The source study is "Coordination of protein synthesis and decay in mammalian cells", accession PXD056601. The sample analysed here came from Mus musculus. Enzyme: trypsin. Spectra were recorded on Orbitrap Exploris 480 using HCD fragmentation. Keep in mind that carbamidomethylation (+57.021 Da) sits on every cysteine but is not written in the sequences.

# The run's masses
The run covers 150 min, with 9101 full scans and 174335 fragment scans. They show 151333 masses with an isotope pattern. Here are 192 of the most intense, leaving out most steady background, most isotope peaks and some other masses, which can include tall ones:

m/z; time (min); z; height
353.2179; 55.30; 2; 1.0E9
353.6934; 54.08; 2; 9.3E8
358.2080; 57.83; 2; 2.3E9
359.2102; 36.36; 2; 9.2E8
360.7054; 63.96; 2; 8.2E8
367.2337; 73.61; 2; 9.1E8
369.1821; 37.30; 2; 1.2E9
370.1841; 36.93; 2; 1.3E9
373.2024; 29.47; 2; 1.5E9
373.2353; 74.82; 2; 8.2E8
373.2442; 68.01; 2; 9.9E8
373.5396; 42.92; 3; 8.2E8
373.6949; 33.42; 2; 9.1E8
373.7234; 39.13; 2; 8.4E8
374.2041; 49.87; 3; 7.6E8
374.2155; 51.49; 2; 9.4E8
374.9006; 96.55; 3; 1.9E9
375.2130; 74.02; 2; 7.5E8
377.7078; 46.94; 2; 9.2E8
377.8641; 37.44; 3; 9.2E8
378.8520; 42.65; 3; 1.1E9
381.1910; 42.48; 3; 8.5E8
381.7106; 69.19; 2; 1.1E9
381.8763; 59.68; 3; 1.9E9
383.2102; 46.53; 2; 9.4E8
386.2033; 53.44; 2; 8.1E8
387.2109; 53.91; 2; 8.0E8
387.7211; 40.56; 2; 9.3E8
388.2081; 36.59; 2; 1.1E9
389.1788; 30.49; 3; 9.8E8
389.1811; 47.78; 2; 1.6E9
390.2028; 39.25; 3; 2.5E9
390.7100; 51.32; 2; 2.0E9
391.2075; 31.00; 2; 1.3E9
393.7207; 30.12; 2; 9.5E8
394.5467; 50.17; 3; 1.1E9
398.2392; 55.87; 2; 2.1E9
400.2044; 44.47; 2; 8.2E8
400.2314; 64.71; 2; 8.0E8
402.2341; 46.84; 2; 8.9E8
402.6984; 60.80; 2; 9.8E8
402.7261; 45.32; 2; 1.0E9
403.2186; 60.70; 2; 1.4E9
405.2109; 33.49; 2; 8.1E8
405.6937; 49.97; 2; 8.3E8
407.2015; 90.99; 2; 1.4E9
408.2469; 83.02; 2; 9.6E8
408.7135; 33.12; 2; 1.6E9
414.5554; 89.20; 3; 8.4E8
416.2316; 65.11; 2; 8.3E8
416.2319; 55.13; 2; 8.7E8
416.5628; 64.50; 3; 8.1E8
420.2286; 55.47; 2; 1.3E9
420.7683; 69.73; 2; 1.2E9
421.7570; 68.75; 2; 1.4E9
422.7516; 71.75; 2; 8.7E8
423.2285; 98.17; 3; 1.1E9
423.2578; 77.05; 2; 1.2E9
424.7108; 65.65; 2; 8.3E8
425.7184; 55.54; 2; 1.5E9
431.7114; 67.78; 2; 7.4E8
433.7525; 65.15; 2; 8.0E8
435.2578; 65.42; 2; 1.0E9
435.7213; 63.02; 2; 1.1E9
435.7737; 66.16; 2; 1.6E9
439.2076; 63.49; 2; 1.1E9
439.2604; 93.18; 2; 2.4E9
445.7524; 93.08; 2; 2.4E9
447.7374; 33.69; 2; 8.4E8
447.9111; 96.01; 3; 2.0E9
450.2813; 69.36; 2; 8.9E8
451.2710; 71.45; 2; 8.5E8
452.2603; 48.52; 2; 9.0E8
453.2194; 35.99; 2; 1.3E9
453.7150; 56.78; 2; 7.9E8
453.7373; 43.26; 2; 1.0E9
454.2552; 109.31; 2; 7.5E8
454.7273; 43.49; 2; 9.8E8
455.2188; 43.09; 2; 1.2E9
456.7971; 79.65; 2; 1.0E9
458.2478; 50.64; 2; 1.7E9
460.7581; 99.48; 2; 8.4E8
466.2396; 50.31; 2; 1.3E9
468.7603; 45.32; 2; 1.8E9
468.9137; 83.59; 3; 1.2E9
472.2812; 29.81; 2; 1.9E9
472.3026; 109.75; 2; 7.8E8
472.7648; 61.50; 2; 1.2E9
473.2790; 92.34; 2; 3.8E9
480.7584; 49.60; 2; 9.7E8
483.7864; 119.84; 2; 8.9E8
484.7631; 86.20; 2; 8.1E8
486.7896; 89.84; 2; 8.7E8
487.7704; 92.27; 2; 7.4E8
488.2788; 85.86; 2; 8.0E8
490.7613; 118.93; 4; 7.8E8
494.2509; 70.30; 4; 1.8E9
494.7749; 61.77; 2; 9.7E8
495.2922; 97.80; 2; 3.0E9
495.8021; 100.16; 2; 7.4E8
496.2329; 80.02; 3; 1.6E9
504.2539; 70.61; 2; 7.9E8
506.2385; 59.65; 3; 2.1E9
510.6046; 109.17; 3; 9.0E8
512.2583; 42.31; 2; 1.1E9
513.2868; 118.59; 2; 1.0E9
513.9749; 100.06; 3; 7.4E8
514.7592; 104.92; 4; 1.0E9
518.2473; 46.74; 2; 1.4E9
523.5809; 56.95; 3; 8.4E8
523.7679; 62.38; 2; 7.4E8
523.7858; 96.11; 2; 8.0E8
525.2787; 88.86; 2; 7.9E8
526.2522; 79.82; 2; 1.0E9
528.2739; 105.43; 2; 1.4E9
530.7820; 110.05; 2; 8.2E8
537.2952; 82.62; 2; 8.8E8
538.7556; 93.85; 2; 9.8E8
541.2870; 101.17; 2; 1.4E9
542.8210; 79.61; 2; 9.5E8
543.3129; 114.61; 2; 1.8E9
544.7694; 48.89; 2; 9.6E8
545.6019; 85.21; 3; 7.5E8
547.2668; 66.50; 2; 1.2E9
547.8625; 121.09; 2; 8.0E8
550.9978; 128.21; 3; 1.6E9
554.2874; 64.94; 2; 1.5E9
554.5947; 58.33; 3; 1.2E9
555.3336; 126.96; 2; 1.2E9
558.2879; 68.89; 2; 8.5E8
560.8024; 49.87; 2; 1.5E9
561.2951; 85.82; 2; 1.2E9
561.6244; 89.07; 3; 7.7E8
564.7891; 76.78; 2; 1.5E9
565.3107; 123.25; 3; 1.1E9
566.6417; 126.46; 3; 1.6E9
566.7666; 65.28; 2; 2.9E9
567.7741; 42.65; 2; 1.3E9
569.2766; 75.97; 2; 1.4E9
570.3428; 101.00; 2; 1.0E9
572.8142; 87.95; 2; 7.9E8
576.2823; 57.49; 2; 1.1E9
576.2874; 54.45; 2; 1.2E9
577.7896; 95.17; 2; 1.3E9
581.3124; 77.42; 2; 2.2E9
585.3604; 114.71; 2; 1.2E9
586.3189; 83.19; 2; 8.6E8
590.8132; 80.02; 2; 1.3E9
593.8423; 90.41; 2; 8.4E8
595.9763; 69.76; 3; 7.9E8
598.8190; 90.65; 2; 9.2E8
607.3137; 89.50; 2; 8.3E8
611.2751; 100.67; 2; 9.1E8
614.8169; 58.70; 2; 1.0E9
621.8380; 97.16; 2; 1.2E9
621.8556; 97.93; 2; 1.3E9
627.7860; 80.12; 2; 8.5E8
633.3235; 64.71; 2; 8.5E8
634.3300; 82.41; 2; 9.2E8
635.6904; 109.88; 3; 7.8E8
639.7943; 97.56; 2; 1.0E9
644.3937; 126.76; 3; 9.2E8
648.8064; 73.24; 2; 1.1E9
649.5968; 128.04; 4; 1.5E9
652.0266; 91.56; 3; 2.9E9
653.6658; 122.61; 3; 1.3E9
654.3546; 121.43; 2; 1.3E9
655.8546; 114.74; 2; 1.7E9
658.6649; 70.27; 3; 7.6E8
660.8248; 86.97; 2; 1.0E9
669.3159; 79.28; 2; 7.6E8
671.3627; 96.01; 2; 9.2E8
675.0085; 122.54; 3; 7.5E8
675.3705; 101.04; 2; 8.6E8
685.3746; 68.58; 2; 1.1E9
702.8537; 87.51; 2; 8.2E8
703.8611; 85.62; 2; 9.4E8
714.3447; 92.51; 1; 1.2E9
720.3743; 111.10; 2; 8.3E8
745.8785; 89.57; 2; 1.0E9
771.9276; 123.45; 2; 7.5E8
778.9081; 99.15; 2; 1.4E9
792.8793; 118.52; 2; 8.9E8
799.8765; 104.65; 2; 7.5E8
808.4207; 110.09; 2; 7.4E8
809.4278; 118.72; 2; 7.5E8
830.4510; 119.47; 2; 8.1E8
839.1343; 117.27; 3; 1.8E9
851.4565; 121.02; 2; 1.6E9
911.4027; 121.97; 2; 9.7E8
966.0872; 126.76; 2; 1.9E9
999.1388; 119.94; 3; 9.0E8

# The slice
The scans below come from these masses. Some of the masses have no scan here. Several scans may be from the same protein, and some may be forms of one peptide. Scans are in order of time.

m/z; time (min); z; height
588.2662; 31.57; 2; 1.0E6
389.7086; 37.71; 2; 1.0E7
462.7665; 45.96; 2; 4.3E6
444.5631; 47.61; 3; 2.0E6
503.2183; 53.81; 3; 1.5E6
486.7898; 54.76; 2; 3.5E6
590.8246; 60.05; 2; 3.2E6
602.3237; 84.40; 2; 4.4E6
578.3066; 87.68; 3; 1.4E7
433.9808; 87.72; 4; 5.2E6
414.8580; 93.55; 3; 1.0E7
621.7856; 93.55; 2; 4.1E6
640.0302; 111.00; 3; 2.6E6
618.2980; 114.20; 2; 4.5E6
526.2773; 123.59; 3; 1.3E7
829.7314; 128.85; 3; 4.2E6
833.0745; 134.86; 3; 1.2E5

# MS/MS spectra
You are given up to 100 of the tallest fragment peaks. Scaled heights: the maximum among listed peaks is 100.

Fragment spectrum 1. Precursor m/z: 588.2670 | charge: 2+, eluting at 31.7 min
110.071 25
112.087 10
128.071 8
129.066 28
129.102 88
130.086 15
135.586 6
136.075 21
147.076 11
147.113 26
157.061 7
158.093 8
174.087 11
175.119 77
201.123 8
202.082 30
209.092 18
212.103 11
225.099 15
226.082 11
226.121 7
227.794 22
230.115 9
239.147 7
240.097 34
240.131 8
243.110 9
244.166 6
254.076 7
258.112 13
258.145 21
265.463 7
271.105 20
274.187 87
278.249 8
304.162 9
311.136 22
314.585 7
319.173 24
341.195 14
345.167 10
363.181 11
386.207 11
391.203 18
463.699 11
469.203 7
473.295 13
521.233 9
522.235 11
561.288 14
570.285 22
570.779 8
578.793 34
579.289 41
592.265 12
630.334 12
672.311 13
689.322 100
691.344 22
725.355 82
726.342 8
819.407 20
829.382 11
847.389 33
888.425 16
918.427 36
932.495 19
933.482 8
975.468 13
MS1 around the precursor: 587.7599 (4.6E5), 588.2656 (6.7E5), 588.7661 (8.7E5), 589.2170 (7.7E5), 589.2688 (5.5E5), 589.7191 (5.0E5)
Candidate sequences:
* EQAGTPASDGSR: 99%
Source protein: Junction-mediating and -regulatory protein (Jmy, Q9QXM1)
Annotation:
y7: 689.32
y1: 175.12
y10: 918.43
b2-H2O: 240.10
y9: 847.39
y3: 319.17
b3-H2O: 311.14
b2: 258.11
y6: 592.27
y9-H2O: 829.38
y7++: 345.17
R-NH3 immonium: 112.09
y5: 521.23
a2: 230.12
y1-NH3: 158.09
b5-H2O: 469.20

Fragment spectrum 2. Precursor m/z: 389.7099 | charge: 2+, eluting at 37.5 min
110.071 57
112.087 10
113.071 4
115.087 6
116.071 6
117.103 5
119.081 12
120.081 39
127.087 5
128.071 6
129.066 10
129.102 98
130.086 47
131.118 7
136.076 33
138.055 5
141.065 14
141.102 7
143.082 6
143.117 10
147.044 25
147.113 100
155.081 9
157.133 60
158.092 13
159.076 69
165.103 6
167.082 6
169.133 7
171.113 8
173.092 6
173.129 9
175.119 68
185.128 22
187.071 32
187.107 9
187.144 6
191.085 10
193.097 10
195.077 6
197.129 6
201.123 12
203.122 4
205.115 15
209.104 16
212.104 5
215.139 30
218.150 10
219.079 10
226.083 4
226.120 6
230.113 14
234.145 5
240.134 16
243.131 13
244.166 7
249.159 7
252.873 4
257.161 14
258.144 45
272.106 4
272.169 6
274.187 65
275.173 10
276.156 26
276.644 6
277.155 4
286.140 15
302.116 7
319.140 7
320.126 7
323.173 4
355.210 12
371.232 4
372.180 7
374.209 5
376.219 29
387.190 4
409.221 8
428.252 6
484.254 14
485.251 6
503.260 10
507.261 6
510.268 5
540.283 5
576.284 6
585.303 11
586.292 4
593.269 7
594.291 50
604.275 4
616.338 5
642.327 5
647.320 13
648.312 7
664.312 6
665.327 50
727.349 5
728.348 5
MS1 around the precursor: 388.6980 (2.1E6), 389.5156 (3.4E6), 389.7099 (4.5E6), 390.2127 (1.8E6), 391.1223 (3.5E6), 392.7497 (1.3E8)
Candidate sequences:
* LASMTQK: 99%
Source protein: Threonine--tRNA ligase, mitochondrial (Tars2, Q3UQ84)
Annotation:
y1: 147.11
y1-H2O: 129.10
a2: 157.13
y6: 665.33
y5: 594.29
y1-NH3: 130.09
y2-NH3: 258.14
y3: 376.22
b2: 185.13
y2-H2O: 257.16
y6-H2O: 647.32
y2: 275.17
a3: 244.17
internal SMT-H2O: 302.12
internal SMT: 320.13
y4: 507.26
y5-H2O: 576.28

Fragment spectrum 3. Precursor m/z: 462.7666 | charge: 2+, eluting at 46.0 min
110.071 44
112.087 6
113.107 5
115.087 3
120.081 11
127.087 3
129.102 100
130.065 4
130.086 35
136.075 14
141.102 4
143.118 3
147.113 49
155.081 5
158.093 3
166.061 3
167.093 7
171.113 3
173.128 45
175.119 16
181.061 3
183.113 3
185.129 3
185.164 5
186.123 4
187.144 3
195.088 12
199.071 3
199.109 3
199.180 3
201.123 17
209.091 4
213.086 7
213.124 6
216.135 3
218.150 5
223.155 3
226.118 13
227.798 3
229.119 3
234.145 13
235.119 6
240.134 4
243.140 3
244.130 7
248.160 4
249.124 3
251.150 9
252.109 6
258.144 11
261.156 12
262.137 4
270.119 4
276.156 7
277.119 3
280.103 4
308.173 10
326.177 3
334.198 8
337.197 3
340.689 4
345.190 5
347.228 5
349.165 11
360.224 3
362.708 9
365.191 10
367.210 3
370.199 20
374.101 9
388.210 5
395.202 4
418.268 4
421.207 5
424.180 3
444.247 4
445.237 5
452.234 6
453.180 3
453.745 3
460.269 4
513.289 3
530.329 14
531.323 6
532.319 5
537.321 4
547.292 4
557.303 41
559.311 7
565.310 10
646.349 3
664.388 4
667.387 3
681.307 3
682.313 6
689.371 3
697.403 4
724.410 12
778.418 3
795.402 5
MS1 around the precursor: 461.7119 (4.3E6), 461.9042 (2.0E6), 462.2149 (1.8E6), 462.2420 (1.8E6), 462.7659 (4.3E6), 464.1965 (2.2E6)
Candidate sequences:
* SLGHGLVNK: 99%
Source protein: WD repeat domain 36 (Wdr36, Q3TAQ9)
Annotation:
y1-H2O: 129.10
y1: 147.11
a2: 173.13
H immonium: 110.07
y1-NH3: 130.09
b2: 201.12
y5: 530.33
y2: 261.16
y7: 724.41
b3: 258.14
b6: 565.31
internal LGH: 308.17
internal LGHG: 365.19
y7++: 362.71
y6++: 334.20
y2-NH3: 244.13
internal GHG: 252.11
b4: 395.20
b6-H2O: 547.29
b3-H2O: 240.13
y6: 667.39
y3: 360.22
a4: 367.21
b8: 778.42
b2-H2O: 183.11

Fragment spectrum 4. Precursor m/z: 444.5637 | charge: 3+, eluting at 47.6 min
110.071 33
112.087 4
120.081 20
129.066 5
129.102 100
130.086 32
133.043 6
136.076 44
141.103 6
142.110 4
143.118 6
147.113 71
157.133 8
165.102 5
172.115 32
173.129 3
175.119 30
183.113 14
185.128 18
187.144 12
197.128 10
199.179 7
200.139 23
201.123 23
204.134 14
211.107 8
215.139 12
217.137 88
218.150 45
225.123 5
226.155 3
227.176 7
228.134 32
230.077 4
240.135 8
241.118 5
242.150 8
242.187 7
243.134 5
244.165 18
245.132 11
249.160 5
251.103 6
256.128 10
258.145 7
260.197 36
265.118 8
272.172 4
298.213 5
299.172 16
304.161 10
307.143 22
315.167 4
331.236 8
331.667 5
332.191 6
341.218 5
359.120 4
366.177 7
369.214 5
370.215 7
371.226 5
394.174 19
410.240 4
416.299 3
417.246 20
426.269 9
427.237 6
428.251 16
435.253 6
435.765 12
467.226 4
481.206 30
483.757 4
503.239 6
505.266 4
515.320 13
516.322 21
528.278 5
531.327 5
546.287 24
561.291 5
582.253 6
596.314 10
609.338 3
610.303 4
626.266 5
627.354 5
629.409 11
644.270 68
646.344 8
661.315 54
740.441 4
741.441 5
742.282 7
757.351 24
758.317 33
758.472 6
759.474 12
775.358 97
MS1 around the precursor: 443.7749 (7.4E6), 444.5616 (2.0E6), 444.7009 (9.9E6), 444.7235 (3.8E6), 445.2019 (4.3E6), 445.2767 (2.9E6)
Candidate sequences:
* DIHHIDYYKK: 80%
* none of these: 20%
Source protein: Fibroblast growth factor receptor 1 (Fgfr1, P16092), if the peptide is right
Annotation:
y1-H2O: 129.10
y1: 147.11
Y immonium: 136.08
H immonium: 110.07
y1-NH3: 130.09
a2: 201.12
b2-H2O: 211.11
b3: 366.18
b4: 503.24
y7++: 483.76
Apparently also in the isolation window: MLYSSCK, 2+, precursor 444.70. Ions: b2 245.13, y2 307.14, y3 394.17, y4 481.21, y5 644.27, y6 757.35

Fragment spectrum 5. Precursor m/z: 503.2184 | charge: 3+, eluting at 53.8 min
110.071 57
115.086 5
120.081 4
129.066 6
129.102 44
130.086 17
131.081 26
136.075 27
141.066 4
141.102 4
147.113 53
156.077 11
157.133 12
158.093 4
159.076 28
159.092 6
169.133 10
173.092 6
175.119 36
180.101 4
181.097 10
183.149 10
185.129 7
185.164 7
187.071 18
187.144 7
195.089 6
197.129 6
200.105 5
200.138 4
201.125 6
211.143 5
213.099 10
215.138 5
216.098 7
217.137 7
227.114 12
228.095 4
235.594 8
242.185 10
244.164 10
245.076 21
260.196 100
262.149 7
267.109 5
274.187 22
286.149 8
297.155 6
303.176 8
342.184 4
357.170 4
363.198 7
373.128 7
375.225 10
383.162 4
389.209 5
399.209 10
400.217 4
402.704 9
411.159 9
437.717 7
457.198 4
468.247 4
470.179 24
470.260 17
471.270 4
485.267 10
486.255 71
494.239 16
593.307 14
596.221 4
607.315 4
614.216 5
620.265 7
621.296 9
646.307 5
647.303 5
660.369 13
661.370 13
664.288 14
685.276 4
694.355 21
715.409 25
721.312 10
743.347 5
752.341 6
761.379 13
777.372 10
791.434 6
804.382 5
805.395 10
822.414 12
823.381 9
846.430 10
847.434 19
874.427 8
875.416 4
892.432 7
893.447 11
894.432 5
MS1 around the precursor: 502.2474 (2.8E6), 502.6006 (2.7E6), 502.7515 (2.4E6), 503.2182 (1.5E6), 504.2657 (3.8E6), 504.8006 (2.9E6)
Candidate sequences:
* TDGHPIMAAGSPCGH: 80%
* none of these: 20%
Source protein: WD repeat domain 36 (Wdr36, Q3TAQ9), if the peptide is right
Annotation:
H immonium: 110.07
y4: 470.18
y3++: 187.07
a6: 593.31
y1: 156.08
y2: 213.10
b8: 823.38
b4: 411.16
b6: 621.30
y4++: 235.59
y3: 373.13
b7: 752.34
y2-H2O: 195.09
y6-H2O: 596.22
y7: 685.28

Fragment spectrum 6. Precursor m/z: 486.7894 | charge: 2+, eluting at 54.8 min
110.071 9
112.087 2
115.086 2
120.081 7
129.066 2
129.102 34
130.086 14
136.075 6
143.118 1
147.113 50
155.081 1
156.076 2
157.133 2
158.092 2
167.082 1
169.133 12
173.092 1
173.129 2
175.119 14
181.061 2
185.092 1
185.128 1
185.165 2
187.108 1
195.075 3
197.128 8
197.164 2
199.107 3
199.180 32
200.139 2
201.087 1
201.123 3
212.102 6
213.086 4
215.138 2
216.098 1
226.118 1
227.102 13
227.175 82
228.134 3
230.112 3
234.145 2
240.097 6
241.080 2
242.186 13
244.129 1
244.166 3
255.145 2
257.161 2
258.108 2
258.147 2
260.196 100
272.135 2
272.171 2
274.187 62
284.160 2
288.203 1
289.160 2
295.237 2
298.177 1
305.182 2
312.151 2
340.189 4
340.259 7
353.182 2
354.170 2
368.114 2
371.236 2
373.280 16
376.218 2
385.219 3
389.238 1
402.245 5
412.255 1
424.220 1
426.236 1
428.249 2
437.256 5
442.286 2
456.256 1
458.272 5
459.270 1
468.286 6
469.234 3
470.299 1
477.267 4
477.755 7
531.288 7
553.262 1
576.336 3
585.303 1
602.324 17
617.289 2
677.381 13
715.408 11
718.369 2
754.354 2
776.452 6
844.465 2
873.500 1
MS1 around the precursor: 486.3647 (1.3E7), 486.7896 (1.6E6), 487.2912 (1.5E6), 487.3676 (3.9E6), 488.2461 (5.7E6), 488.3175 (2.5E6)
Candidate sequences:
* VPVTVTAASK: 99%
Source protein: G2/mitotic-specific cyclin-B1 (Ccnb1, P24860)
Annotation:
y1: 147.11
y1-H2O: 129.10
y1-NH3: 130.09
y7: 677.38
a2: 169.13
b2: 197.13
y8: 776.45
y9++: 437.26
y5: 477.27
y6: 576.34
y2: 234.15
y4: 376.22
y3: 305.18
y9-H2O++: 428.25
y9: 873.50

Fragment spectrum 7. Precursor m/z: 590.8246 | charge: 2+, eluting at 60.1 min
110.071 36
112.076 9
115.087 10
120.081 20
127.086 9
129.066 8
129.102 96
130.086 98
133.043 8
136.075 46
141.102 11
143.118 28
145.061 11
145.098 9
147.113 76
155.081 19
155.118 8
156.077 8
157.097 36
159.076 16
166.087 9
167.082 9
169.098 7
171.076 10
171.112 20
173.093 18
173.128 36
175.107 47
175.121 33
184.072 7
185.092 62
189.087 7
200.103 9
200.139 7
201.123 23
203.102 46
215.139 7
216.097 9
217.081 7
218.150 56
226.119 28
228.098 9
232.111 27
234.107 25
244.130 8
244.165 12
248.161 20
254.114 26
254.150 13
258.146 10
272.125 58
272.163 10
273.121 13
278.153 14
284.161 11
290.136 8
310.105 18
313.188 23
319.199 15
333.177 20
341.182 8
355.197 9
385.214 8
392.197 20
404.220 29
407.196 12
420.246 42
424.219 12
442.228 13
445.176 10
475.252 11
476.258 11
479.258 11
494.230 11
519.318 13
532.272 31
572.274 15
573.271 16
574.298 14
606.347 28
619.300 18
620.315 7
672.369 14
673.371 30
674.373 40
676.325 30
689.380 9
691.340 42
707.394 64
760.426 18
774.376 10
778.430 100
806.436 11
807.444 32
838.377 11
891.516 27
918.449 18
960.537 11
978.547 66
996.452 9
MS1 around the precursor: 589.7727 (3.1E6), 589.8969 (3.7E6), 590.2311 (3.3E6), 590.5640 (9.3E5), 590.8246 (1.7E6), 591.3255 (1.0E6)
Candidate sequences:
* TTSLATSVTATK: 99%
Source protein: Serine/threonine-protein phosphatase 4 regulatory subunit 3B (Ppp4r3b, Q922R5)
Annotation:
y8: 778.43
y1-NH3: 130.09
y1-H2O: 129.10
y1: 147.11
y10: 978.55
y7: 707.39
b2-H2O: 185.09
b3-H2O: 272.13
a2: 175.11
b2: 203.10
y4: 420.25
y6: 606.35
y9: 891.52
y2: 248.16
y8-H2O: 760.43
y3: 319.20
y5: 519.32
internal SLA-H2O: 254.15
y10-H2O: 960.54
internal SLA: 272.16
y7-H2O: 689.38
b3: 290.14

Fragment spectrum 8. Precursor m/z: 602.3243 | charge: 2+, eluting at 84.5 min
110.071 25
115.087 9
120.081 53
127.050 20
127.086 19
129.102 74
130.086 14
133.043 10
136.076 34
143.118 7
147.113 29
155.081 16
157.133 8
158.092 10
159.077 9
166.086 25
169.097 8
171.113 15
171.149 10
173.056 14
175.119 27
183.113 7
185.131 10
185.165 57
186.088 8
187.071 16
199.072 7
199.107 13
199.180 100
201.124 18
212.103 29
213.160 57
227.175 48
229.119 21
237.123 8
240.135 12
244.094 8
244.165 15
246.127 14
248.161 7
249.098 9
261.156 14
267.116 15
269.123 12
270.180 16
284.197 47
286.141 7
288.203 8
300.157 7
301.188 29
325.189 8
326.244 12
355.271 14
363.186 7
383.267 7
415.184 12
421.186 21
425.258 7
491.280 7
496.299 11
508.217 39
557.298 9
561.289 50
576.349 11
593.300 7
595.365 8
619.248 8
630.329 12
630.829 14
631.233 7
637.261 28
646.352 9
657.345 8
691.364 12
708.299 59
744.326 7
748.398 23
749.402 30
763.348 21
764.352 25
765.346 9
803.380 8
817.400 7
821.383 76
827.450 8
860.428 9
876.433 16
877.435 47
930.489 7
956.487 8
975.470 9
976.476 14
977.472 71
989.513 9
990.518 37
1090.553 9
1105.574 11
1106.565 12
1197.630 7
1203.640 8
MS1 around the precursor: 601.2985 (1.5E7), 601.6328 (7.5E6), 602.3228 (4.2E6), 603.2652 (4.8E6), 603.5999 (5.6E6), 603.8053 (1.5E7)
Candidate sequences:
* LLGVLAESCGGK: 99%
Source protein: Threonine--tRNA ligase, mitochondrial (Tars2, Q3UQ84)
Annotation:
a2: 199.18
y8: 821.38
y1-H2O: 129.10
y10: 977.47
y7: 708.30
b2: 227.18
b3: 284.20
y5: 508.22
y1: 147.11
y6: 637.26
y4: 421.19
internal LGV: 270.18
a4: 355.27
y1-NH3: 130.09
y3: 261.16
C(cam) immonium: 133.04
y11: 1090.55
y6-H2O: 619.25
parent: 1203.64
b4: 383.27

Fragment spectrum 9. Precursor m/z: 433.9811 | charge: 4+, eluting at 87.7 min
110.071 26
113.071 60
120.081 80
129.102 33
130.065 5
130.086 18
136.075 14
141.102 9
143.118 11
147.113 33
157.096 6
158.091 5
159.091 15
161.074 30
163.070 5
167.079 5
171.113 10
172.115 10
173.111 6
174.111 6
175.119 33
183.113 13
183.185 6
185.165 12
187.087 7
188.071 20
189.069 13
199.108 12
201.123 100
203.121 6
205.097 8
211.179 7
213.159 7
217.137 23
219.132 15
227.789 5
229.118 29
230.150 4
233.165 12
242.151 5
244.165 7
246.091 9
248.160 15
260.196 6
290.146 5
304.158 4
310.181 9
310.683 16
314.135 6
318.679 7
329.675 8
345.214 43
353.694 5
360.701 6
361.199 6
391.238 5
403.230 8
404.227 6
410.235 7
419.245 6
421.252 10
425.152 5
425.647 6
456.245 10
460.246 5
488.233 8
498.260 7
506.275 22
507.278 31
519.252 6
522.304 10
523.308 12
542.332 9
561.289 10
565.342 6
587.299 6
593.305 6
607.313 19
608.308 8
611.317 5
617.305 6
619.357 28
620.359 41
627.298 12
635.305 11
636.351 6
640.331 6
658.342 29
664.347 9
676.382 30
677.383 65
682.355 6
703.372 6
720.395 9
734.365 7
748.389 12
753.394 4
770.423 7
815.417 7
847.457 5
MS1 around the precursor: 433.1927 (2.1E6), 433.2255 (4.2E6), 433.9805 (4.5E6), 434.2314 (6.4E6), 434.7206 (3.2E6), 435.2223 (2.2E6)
Candidate sequences:
* DLVGVGHHFLPSEPTK: 99%
Source protein: Polyhomeotic-like protein 2 (Phc2, Q9QWH1)
Annotation:
a2: 201.12
F immonium: 120.08
y3: 345.21
y1-H2O: 129.10
y1: 147.11
b2: 229.12
y6: 658.34
H immonium: 110.07
y1-NH3: 130.09
y2: 248.16
y5: 561.29
y4-H2O: 456.25
y6++: 329.68
b14-H2O++: 734.37
b8: 815.42
y3++: 173.11
internal PSE: 314.14
y13++: 703.37
y6-H2O: 640.33
y2-H2O: 230.15
Apparently also in the isolation window: GMGLSLMR, 2+, precursor 432.72. Ions: y1 175.12, b2 189.07, b3 246.09, y3 419.25, y4 506.28, y5 619.36, y6 676.38

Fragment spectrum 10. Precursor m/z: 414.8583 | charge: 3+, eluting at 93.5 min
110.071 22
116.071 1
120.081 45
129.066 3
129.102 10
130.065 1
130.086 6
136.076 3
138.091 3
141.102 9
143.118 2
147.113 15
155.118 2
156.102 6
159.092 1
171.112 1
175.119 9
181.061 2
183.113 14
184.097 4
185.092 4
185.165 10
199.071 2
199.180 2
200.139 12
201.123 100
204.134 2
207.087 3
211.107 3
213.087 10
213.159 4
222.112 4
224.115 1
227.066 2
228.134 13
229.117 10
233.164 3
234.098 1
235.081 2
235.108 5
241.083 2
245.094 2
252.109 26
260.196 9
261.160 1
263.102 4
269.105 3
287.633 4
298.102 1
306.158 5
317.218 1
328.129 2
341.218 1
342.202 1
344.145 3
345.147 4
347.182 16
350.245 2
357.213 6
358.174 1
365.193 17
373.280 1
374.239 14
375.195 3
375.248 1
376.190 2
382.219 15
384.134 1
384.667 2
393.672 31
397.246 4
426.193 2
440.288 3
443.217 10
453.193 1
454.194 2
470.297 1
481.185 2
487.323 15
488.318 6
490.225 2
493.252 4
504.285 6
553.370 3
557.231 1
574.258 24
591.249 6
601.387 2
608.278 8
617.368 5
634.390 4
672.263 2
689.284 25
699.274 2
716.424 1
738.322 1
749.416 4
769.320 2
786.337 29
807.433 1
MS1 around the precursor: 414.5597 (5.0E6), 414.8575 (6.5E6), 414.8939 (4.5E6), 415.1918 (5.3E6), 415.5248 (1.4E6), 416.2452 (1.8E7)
Candidate sequences:
* DLDLPDMHMR: 99%
Source protein: Polyhomeotic-like protein 2 (Phc2, Q9QWH1)
Annotation:
a2: 201.12
y6++: 393.67
y6: 786.34
y5: 689.28
y4: 574.26
H immonium: 110.07
internal PD: 213.09
b2: 229.12
y3: 443.22
y1: 175.12
y2: 306.16
y4++: 287.63
internal PD-CO: 185.09
y5++: 345.15
y3++: 222.11
b3: 344.15
internal MH: 269.11
b2-H2O: 211.11
y6-H2O++: 384.67
y5-NH3: 672.26
internal PDMH: 481.19
y3-NH3: 426.19
y4-NH3: 557.23
internal DMH: 384.13
internal LDL: 342.20
Apparently also in the isolation window: HNLQDFINIK, 3+, precursor 414.56. Ions: y1 147.11, b2 252.11, y2 260.20, b3 365.19, y3 374.24, y4 487.32, b4 493.25, b5 608.28, y5 634.39, y6 749.42

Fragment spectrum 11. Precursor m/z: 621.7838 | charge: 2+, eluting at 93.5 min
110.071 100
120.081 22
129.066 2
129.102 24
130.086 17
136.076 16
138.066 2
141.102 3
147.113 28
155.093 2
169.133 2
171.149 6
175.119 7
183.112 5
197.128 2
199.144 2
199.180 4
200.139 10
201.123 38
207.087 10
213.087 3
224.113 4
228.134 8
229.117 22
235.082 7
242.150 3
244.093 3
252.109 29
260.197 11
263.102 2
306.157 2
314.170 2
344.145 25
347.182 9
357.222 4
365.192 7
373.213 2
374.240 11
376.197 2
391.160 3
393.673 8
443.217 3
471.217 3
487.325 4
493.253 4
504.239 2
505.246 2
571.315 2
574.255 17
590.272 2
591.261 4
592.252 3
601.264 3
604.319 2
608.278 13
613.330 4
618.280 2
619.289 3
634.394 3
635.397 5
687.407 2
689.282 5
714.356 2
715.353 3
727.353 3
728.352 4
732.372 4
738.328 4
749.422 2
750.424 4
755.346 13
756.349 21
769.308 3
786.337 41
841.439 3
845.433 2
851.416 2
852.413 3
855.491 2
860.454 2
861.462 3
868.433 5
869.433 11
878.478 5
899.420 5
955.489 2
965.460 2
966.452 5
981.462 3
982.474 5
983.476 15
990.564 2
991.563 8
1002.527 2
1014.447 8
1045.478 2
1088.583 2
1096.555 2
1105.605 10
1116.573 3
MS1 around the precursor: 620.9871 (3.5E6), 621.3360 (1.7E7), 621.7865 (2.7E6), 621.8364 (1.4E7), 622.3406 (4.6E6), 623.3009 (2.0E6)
The same neutral mass as scan 10, in a different charge state and at about the same time. The peaks in common include that scan's b3, y1, y2, y3, y4, y5, y6 and y6++.
Candidate sequences:
* DLDLPDMHMR: 99%
Source protein: Polyhomeotic-like protein 2 (Phc2, Q9QWH1)
Annotation:
H immonium: 110.07
y6: 786.34
a2: 201.12
b3: 344.15
b2: 229.12
y4: 574.26
y6++: 393.67
y8: 1014.45
y1: 175.12
y7: 899.42
y5: 689.28
y6-NH3: 769.31
y3: 443.22
y2: 306.16
Apparently also in the isolation window: HNLQDFINIK, 2+, precursor 621.34. Ions: y1 147.11, b2 252.11, y2 260.20, b3 365.19, y3 374.24, y4 487.33, b4 493.25, b5 608.28, y5 634.39, y6 749.42, b6 755.35, b7 868.43, b8 982.47, y8 990.56

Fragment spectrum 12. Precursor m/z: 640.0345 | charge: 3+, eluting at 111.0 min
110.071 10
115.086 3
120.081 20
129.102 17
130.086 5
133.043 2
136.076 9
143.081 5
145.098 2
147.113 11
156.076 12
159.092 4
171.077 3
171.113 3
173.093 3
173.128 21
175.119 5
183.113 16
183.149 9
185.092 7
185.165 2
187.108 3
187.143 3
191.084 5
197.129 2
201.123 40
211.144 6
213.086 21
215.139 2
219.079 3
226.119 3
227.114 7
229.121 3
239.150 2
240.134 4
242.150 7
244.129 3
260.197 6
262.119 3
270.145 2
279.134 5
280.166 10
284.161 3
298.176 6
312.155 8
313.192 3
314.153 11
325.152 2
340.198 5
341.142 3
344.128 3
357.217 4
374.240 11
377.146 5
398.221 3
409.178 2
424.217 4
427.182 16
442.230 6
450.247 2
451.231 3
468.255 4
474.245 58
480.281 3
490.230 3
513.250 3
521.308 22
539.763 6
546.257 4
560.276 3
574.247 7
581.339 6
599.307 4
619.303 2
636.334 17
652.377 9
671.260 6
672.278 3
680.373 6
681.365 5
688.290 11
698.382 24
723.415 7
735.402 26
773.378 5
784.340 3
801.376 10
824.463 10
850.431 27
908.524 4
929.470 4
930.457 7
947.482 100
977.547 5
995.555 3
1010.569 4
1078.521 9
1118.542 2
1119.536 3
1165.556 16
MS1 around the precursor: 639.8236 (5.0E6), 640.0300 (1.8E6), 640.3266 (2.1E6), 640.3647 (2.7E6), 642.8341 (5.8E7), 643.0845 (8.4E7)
Candidate sequences:
* KQPSGTVPLSVTAALQLAH: 90%
Source protein: Polyhomeotic-like protein 2 (Phc2, Q9QWH1)
Annotation:
b7: 698.38
b2-H2O++: 120.08
y1: 156.08
y8: 824.46
H immonium: 110.07
y6: 652.38
y7: 723.42
y2: 227.11
y5: 581.34
b7-H2O: 680.37
b10-H2O: 977.55
y3: 340.20
y4: 468.26
b9: 908.52
b4-NH3: 424.22
y10: 1010.57
b2-NH3: 240.13
y4-NH3: 451.23
y4-NH3++: 226.12
b10: 995.56
b8++: 398.22
b2-H2O: 239.15
y4-H2O: 450.25

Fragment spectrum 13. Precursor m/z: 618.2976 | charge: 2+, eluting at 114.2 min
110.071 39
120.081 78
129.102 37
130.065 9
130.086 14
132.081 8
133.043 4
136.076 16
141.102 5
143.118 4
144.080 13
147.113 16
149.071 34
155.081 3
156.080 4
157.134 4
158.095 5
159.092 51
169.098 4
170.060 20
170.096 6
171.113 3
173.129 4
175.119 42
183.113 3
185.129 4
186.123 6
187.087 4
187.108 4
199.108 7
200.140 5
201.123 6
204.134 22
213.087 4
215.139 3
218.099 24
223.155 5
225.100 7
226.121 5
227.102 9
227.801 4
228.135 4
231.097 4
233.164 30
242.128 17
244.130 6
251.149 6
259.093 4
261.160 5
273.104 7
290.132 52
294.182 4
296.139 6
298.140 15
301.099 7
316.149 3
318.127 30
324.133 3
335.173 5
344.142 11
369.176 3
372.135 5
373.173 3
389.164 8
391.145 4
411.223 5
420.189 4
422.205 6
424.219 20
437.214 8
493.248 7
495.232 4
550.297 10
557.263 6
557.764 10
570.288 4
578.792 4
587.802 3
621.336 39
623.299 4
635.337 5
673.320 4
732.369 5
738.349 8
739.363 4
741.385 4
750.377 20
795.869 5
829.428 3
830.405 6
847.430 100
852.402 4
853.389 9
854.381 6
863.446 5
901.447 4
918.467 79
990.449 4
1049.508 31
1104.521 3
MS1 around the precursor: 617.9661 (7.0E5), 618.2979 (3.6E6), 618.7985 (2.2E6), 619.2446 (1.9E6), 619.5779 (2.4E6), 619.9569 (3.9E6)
Candidate sequences:
* WMAPEALFDR: 99%
Source protein: Fibroblast growth factor receptor 1 (Fgfr1, P16092) (or a close relative)
Annotation:
y7: 847.43
y8: 918.47
F immonium: 120.08
a2: 290.13
W immonium: 159.09
y1: 175.12
y5: 621.34
y9: 1049.51
internal LF-CO: 233.16
b2: 318.13
y6: 750.38
y7++: 424.22
internal APE: 298.14
y4: 550.30
internal PE: 227.10
y3: 437.21
b3: 389.16
internal PE-CO: 199.11
y7-NH3: 830.41
internal AP-CO: 141.10
internal LF: 261.16
y1-NH3: 158.10
y6-H2O: 732.37
internal PEAL: 411.22
y3-NH3: 420.19
internal AP: 169.10
y8-NH3: 901.45
internal AL: 185.13
internal AL-CO: 157.13
internal PEALFD: 673.32
internal APEA: 369.18

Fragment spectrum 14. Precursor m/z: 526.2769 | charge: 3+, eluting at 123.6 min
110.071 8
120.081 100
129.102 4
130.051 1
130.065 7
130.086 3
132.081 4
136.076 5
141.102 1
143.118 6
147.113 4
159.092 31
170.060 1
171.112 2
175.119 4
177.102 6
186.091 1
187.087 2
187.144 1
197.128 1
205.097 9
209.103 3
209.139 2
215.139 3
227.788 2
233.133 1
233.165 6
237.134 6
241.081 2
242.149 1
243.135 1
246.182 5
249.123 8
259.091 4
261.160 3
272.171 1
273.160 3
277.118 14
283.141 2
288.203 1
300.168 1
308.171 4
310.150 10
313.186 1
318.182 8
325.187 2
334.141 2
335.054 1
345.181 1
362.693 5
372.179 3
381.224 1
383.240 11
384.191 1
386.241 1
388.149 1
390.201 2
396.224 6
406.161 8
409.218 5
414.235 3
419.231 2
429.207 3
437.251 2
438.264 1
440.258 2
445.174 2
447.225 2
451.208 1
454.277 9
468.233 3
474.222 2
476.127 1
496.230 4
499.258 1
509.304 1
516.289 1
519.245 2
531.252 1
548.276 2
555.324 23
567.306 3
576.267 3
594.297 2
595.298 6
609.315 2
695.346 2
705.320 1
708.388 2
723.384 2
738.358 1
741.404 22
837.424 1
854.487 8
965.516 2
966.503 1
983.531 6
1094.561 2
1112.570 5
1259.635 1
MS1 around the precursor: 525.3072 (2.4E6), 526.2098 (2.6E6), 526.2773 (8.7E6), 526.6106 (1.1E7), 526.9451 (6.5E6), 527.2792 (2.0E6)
Candidate sequences:
* FGLFEELWTAHVK: 99%
Source protein: Threonine--tRNA ligase, mitochondrial (Tars2, Q3UQ84)
Annotation:
F immonium: 120.08
W immonium: 159.09
y5: 555.32
y6: 741.40
internal FE: 277.12
y3: 383.24
internal TAH: 310.15
b2: 205.10
y4: 454.28
y7: 854.49
b3: 318.18
internal FE-CO: 249.12
internal FEE: 406.16
H immonium: 110.07
a2: 177.10
internal LF-CO: 233.17
y8: 983.53
internal HV: 237.13
internal GL-CO: 143.12
internal TAHV: 409.22
y2: 246.18
y6-NH3++: 362.69
y9: 1112.57
internal WTAH: 496.23
y1-H2O: 129.10
y1: 147.11
internal EE: 259.09
internal AHV: 308.17
internal AH: 209.10
y1-NH3: 130.09
internal LF: 261.16
internal EEL: 372.18
internal EL-CO: 215.14
b2-H2O: 187.09
y9-NH3++: 548.28
internal HV-CO: 209.14
internal GL: 171.11
y7-NH3++: 419.23
b5: 594.30
internal LFEE: 519.25
y4-NH3: 437.25
internal EE-H2O: 241.08
internal GLFE: 447.23
y8-H2O: 965.52
internal LFE: 390.20
y9-H2O: 1094.56
y8-NH3: 966.50
y10: 1259.64
internal EL: 243.14
b3-H2O: 300.17
b6-H2O: 705.32
internal FEE-H2O: 388.15

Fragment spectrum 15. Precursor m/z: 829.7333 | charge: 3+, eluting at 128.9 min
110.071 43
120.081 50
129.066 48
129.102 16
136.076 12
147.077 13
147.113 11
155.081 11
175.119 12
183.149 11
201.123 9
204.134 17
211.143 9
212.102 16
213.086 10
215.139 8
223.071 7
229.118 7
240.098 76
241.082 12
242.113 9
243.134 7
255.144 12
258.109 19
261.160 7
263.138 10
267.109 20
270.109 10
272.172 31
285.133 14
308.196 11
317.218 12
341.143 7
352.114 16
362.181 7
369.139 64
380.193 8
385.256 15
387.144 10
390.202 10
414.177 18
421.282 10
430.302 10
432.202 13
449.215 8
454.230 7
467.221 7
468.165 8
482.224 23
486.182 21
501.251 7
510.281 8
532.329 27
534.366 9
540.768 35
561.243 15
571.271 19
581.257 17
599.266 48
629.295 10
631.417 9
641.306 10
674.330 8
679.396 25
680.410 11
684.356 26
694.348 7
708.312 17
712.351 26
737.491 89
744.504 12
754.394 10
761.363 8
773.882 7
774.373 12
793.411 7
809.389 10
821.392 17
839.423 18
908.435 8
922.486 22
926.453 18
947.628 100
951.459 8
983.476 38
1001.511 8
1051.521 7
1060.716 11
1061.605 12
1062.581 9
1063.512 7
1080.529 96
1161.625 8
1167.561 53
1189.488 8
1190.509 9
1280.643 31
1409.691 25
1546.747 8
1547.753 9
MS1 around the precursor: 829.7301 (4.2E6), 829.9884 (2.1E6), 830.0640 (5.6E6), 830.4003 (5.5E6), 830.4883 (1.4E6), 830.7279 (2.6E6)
Candidate sequences:
* EQELFFFHELSPGSCFFLPR: 99%
Source protein: Threonine--tRNA ligase, mitochondrial (Tars2, Q3UQ84)
Annotation:
y9: 1080.53
b2-H2O: 240.10
b3-H2O: 369.14
y10: 1167.56
F immonium: 120.08
H immonium: 110.07
y8: 983.48
y9++: 540.77
y11: 1280.64
y2: 272.17
y4: 532.33
y12: 1409.69
y5: 679.40
b4-H2O: 482.22
internal HE: 267.11
b2: 258.11
y6: 839.42
internal FHE: 414.18
y7: 926.45
y3: 385.26
internal FFHE: 561.24
internal FH: 285.13
internal FFH: 432.20
y1: 175.12
b2-NH3: 241.08
y2-NH3: 255.14
internal LP-CO: 183.15
internal PG: 155.08
internal ELF: 390.20
b5-H2O: 629.30
b9-NH3: 1190.51
internal LS: 201.12
y13 isotope: 1547.75
internal LP: 211.14
internal SPG: 242.11
internal EL-CO: 215.14
internal HEL: 380.19
y7-H2O: 908.44
y13: 1546.75
internal LF: 261.16
internal HELS: 467.22
internal HEL-H2O: 362.18
y9-NH3: 1063.51
y13++: 773.88
internal EL: 243.13

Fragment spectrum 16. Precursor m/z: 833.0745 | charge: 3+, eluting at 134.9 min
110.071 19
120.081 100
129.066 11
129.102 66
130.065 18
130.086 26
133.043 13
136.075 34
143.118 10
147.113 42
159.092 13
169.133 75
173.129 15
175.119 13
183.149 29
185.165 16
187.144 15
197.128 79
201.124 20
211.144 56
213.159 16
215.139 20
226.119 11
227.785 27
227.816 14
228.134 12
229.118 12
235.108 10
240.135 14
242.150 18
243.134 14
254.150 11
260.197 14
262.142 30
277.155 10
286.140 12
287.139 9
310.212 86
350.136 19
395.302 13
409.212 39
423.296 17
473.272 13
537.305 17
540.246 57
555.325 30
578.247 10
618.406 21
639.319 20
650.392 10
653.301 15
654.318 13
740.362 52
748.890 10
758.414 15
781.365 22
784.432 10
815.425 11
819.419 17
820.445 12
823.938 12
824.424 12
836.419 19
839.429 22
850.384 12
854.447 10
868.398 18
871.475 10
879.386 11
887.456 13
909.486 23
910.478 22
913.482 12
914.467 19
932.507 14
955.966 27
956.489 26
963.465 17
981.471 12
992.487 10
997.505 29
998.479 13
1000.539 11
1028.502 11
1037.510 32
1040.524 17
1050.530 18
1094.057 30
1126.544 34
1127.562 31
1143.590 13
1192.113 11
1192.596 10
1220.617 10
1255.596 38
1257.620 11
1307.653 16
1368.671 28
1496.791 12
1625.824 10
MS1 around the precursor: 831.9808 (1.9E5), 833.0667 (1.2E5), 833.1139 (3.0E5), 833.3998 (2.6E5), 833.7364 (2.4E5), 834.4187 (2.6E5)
Candidate sequences:
* DWTHLQSLFNQSMCVLNYIK: 99%
Source protein: WD repeat domain 36 (Wdr36, Q3TAQ9)
Annotation:
F immonium: 120.08
y1-H2O: 129.10
y1: 147.11
Y immonium: 136.08
y9: 1127.56
y1-NH3: 130.09
y7: 909.49
b6: 781.37
H immonium: 110.07
b7: 868.40
y8: 1040.52
b8-H2O: 963.47
y4: 537.31
b5: 653.30
y2: 260.20
W immonium: 159.09
C(cam) immonium: 133.04
b8: 981.47
b7-H2O: 850.38
y13++: 815.43
y5: 650.39
Apparently also in the isolation window: IPVLYGEVEKLEESAVTVMFDK, 3+, precursor 832.78. Ions: b2 211.14, y2 262.14, b3 310.21, y3 409.21, b4 423.30, y4 540.25, y5 639.32, y6 740.36, y7 839.43, y8 910.48, y9 997.51, b9 1000.54, y10 1126.54, y11 1255.60, y12 1368.67

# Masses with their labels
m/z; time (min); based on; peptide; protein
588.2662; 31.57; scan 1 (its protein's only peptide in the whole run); EQAGTPASDGSR; Jmy (rests on one peptide)
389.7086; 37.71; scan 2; LASMTQK; Tars2
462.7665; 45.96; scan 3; SLGHGLVNK; Wdr36
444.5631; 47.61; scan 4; DIHHIDYYKK (uncertain); Fgfr1, if the peptide is right
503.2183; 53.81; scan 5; TDGHPIMAAGSPCGH (uncertain); Wdr36, if the peptide is right
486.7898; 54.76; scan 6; VPVTVTAASK; Ccnb1
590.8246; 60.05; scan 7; TTSLATSVTATK; Ppp4r3b
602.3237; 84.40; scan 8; LLGVLAESCGGK; Tars2
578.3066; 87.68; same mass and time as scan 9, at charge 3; DLVGVGHHFLPSEPTK; Phc2
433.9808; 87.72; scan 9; DLVGVGHHFLPSEPTK; Phc2
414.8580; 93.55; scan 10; DLDLPDMHMR; Phc2
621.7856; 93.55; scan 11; DLDLPDMHMR; Phc2
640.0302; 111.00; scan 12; KQPSGTVPLSVTAALQLAH; Phc2
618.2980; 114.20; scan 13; WMAPEALFDR; Fgfr1 (or a close relative)
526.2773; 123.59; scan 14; FGLFEELWTAHVK; Tars2
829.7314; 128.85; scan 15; EQELFFFHELSPGSCFFLPR; Tars2
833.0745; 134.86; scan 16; DWTHLQSLFNQSMCVLNYIK; Wdr36

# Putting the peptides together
- Scans 2, 8, 14 and 15: 4 peptides of Threonine--tRNA ligase, mitochondrial (Tars2, Q3UQ84). These scans cover residues 41-53, 55-61, 313-332 and 600-611 of its 723 residues.
- Scans 3 and 16: 2 peptides of WD repeat domain 36 (Wdr36, Q3TAQ9). These scans cover residues 364-372 and 876-895 of its 899 residues. Scan 5 may belong here too.
- Scans 9, 10, 11 and 12: 3 peptides of Polyhomeotic-like protein 2 (Phc2, Q9QWH1). These scans cover residues 706-724 and 760-785 of its 850 residues.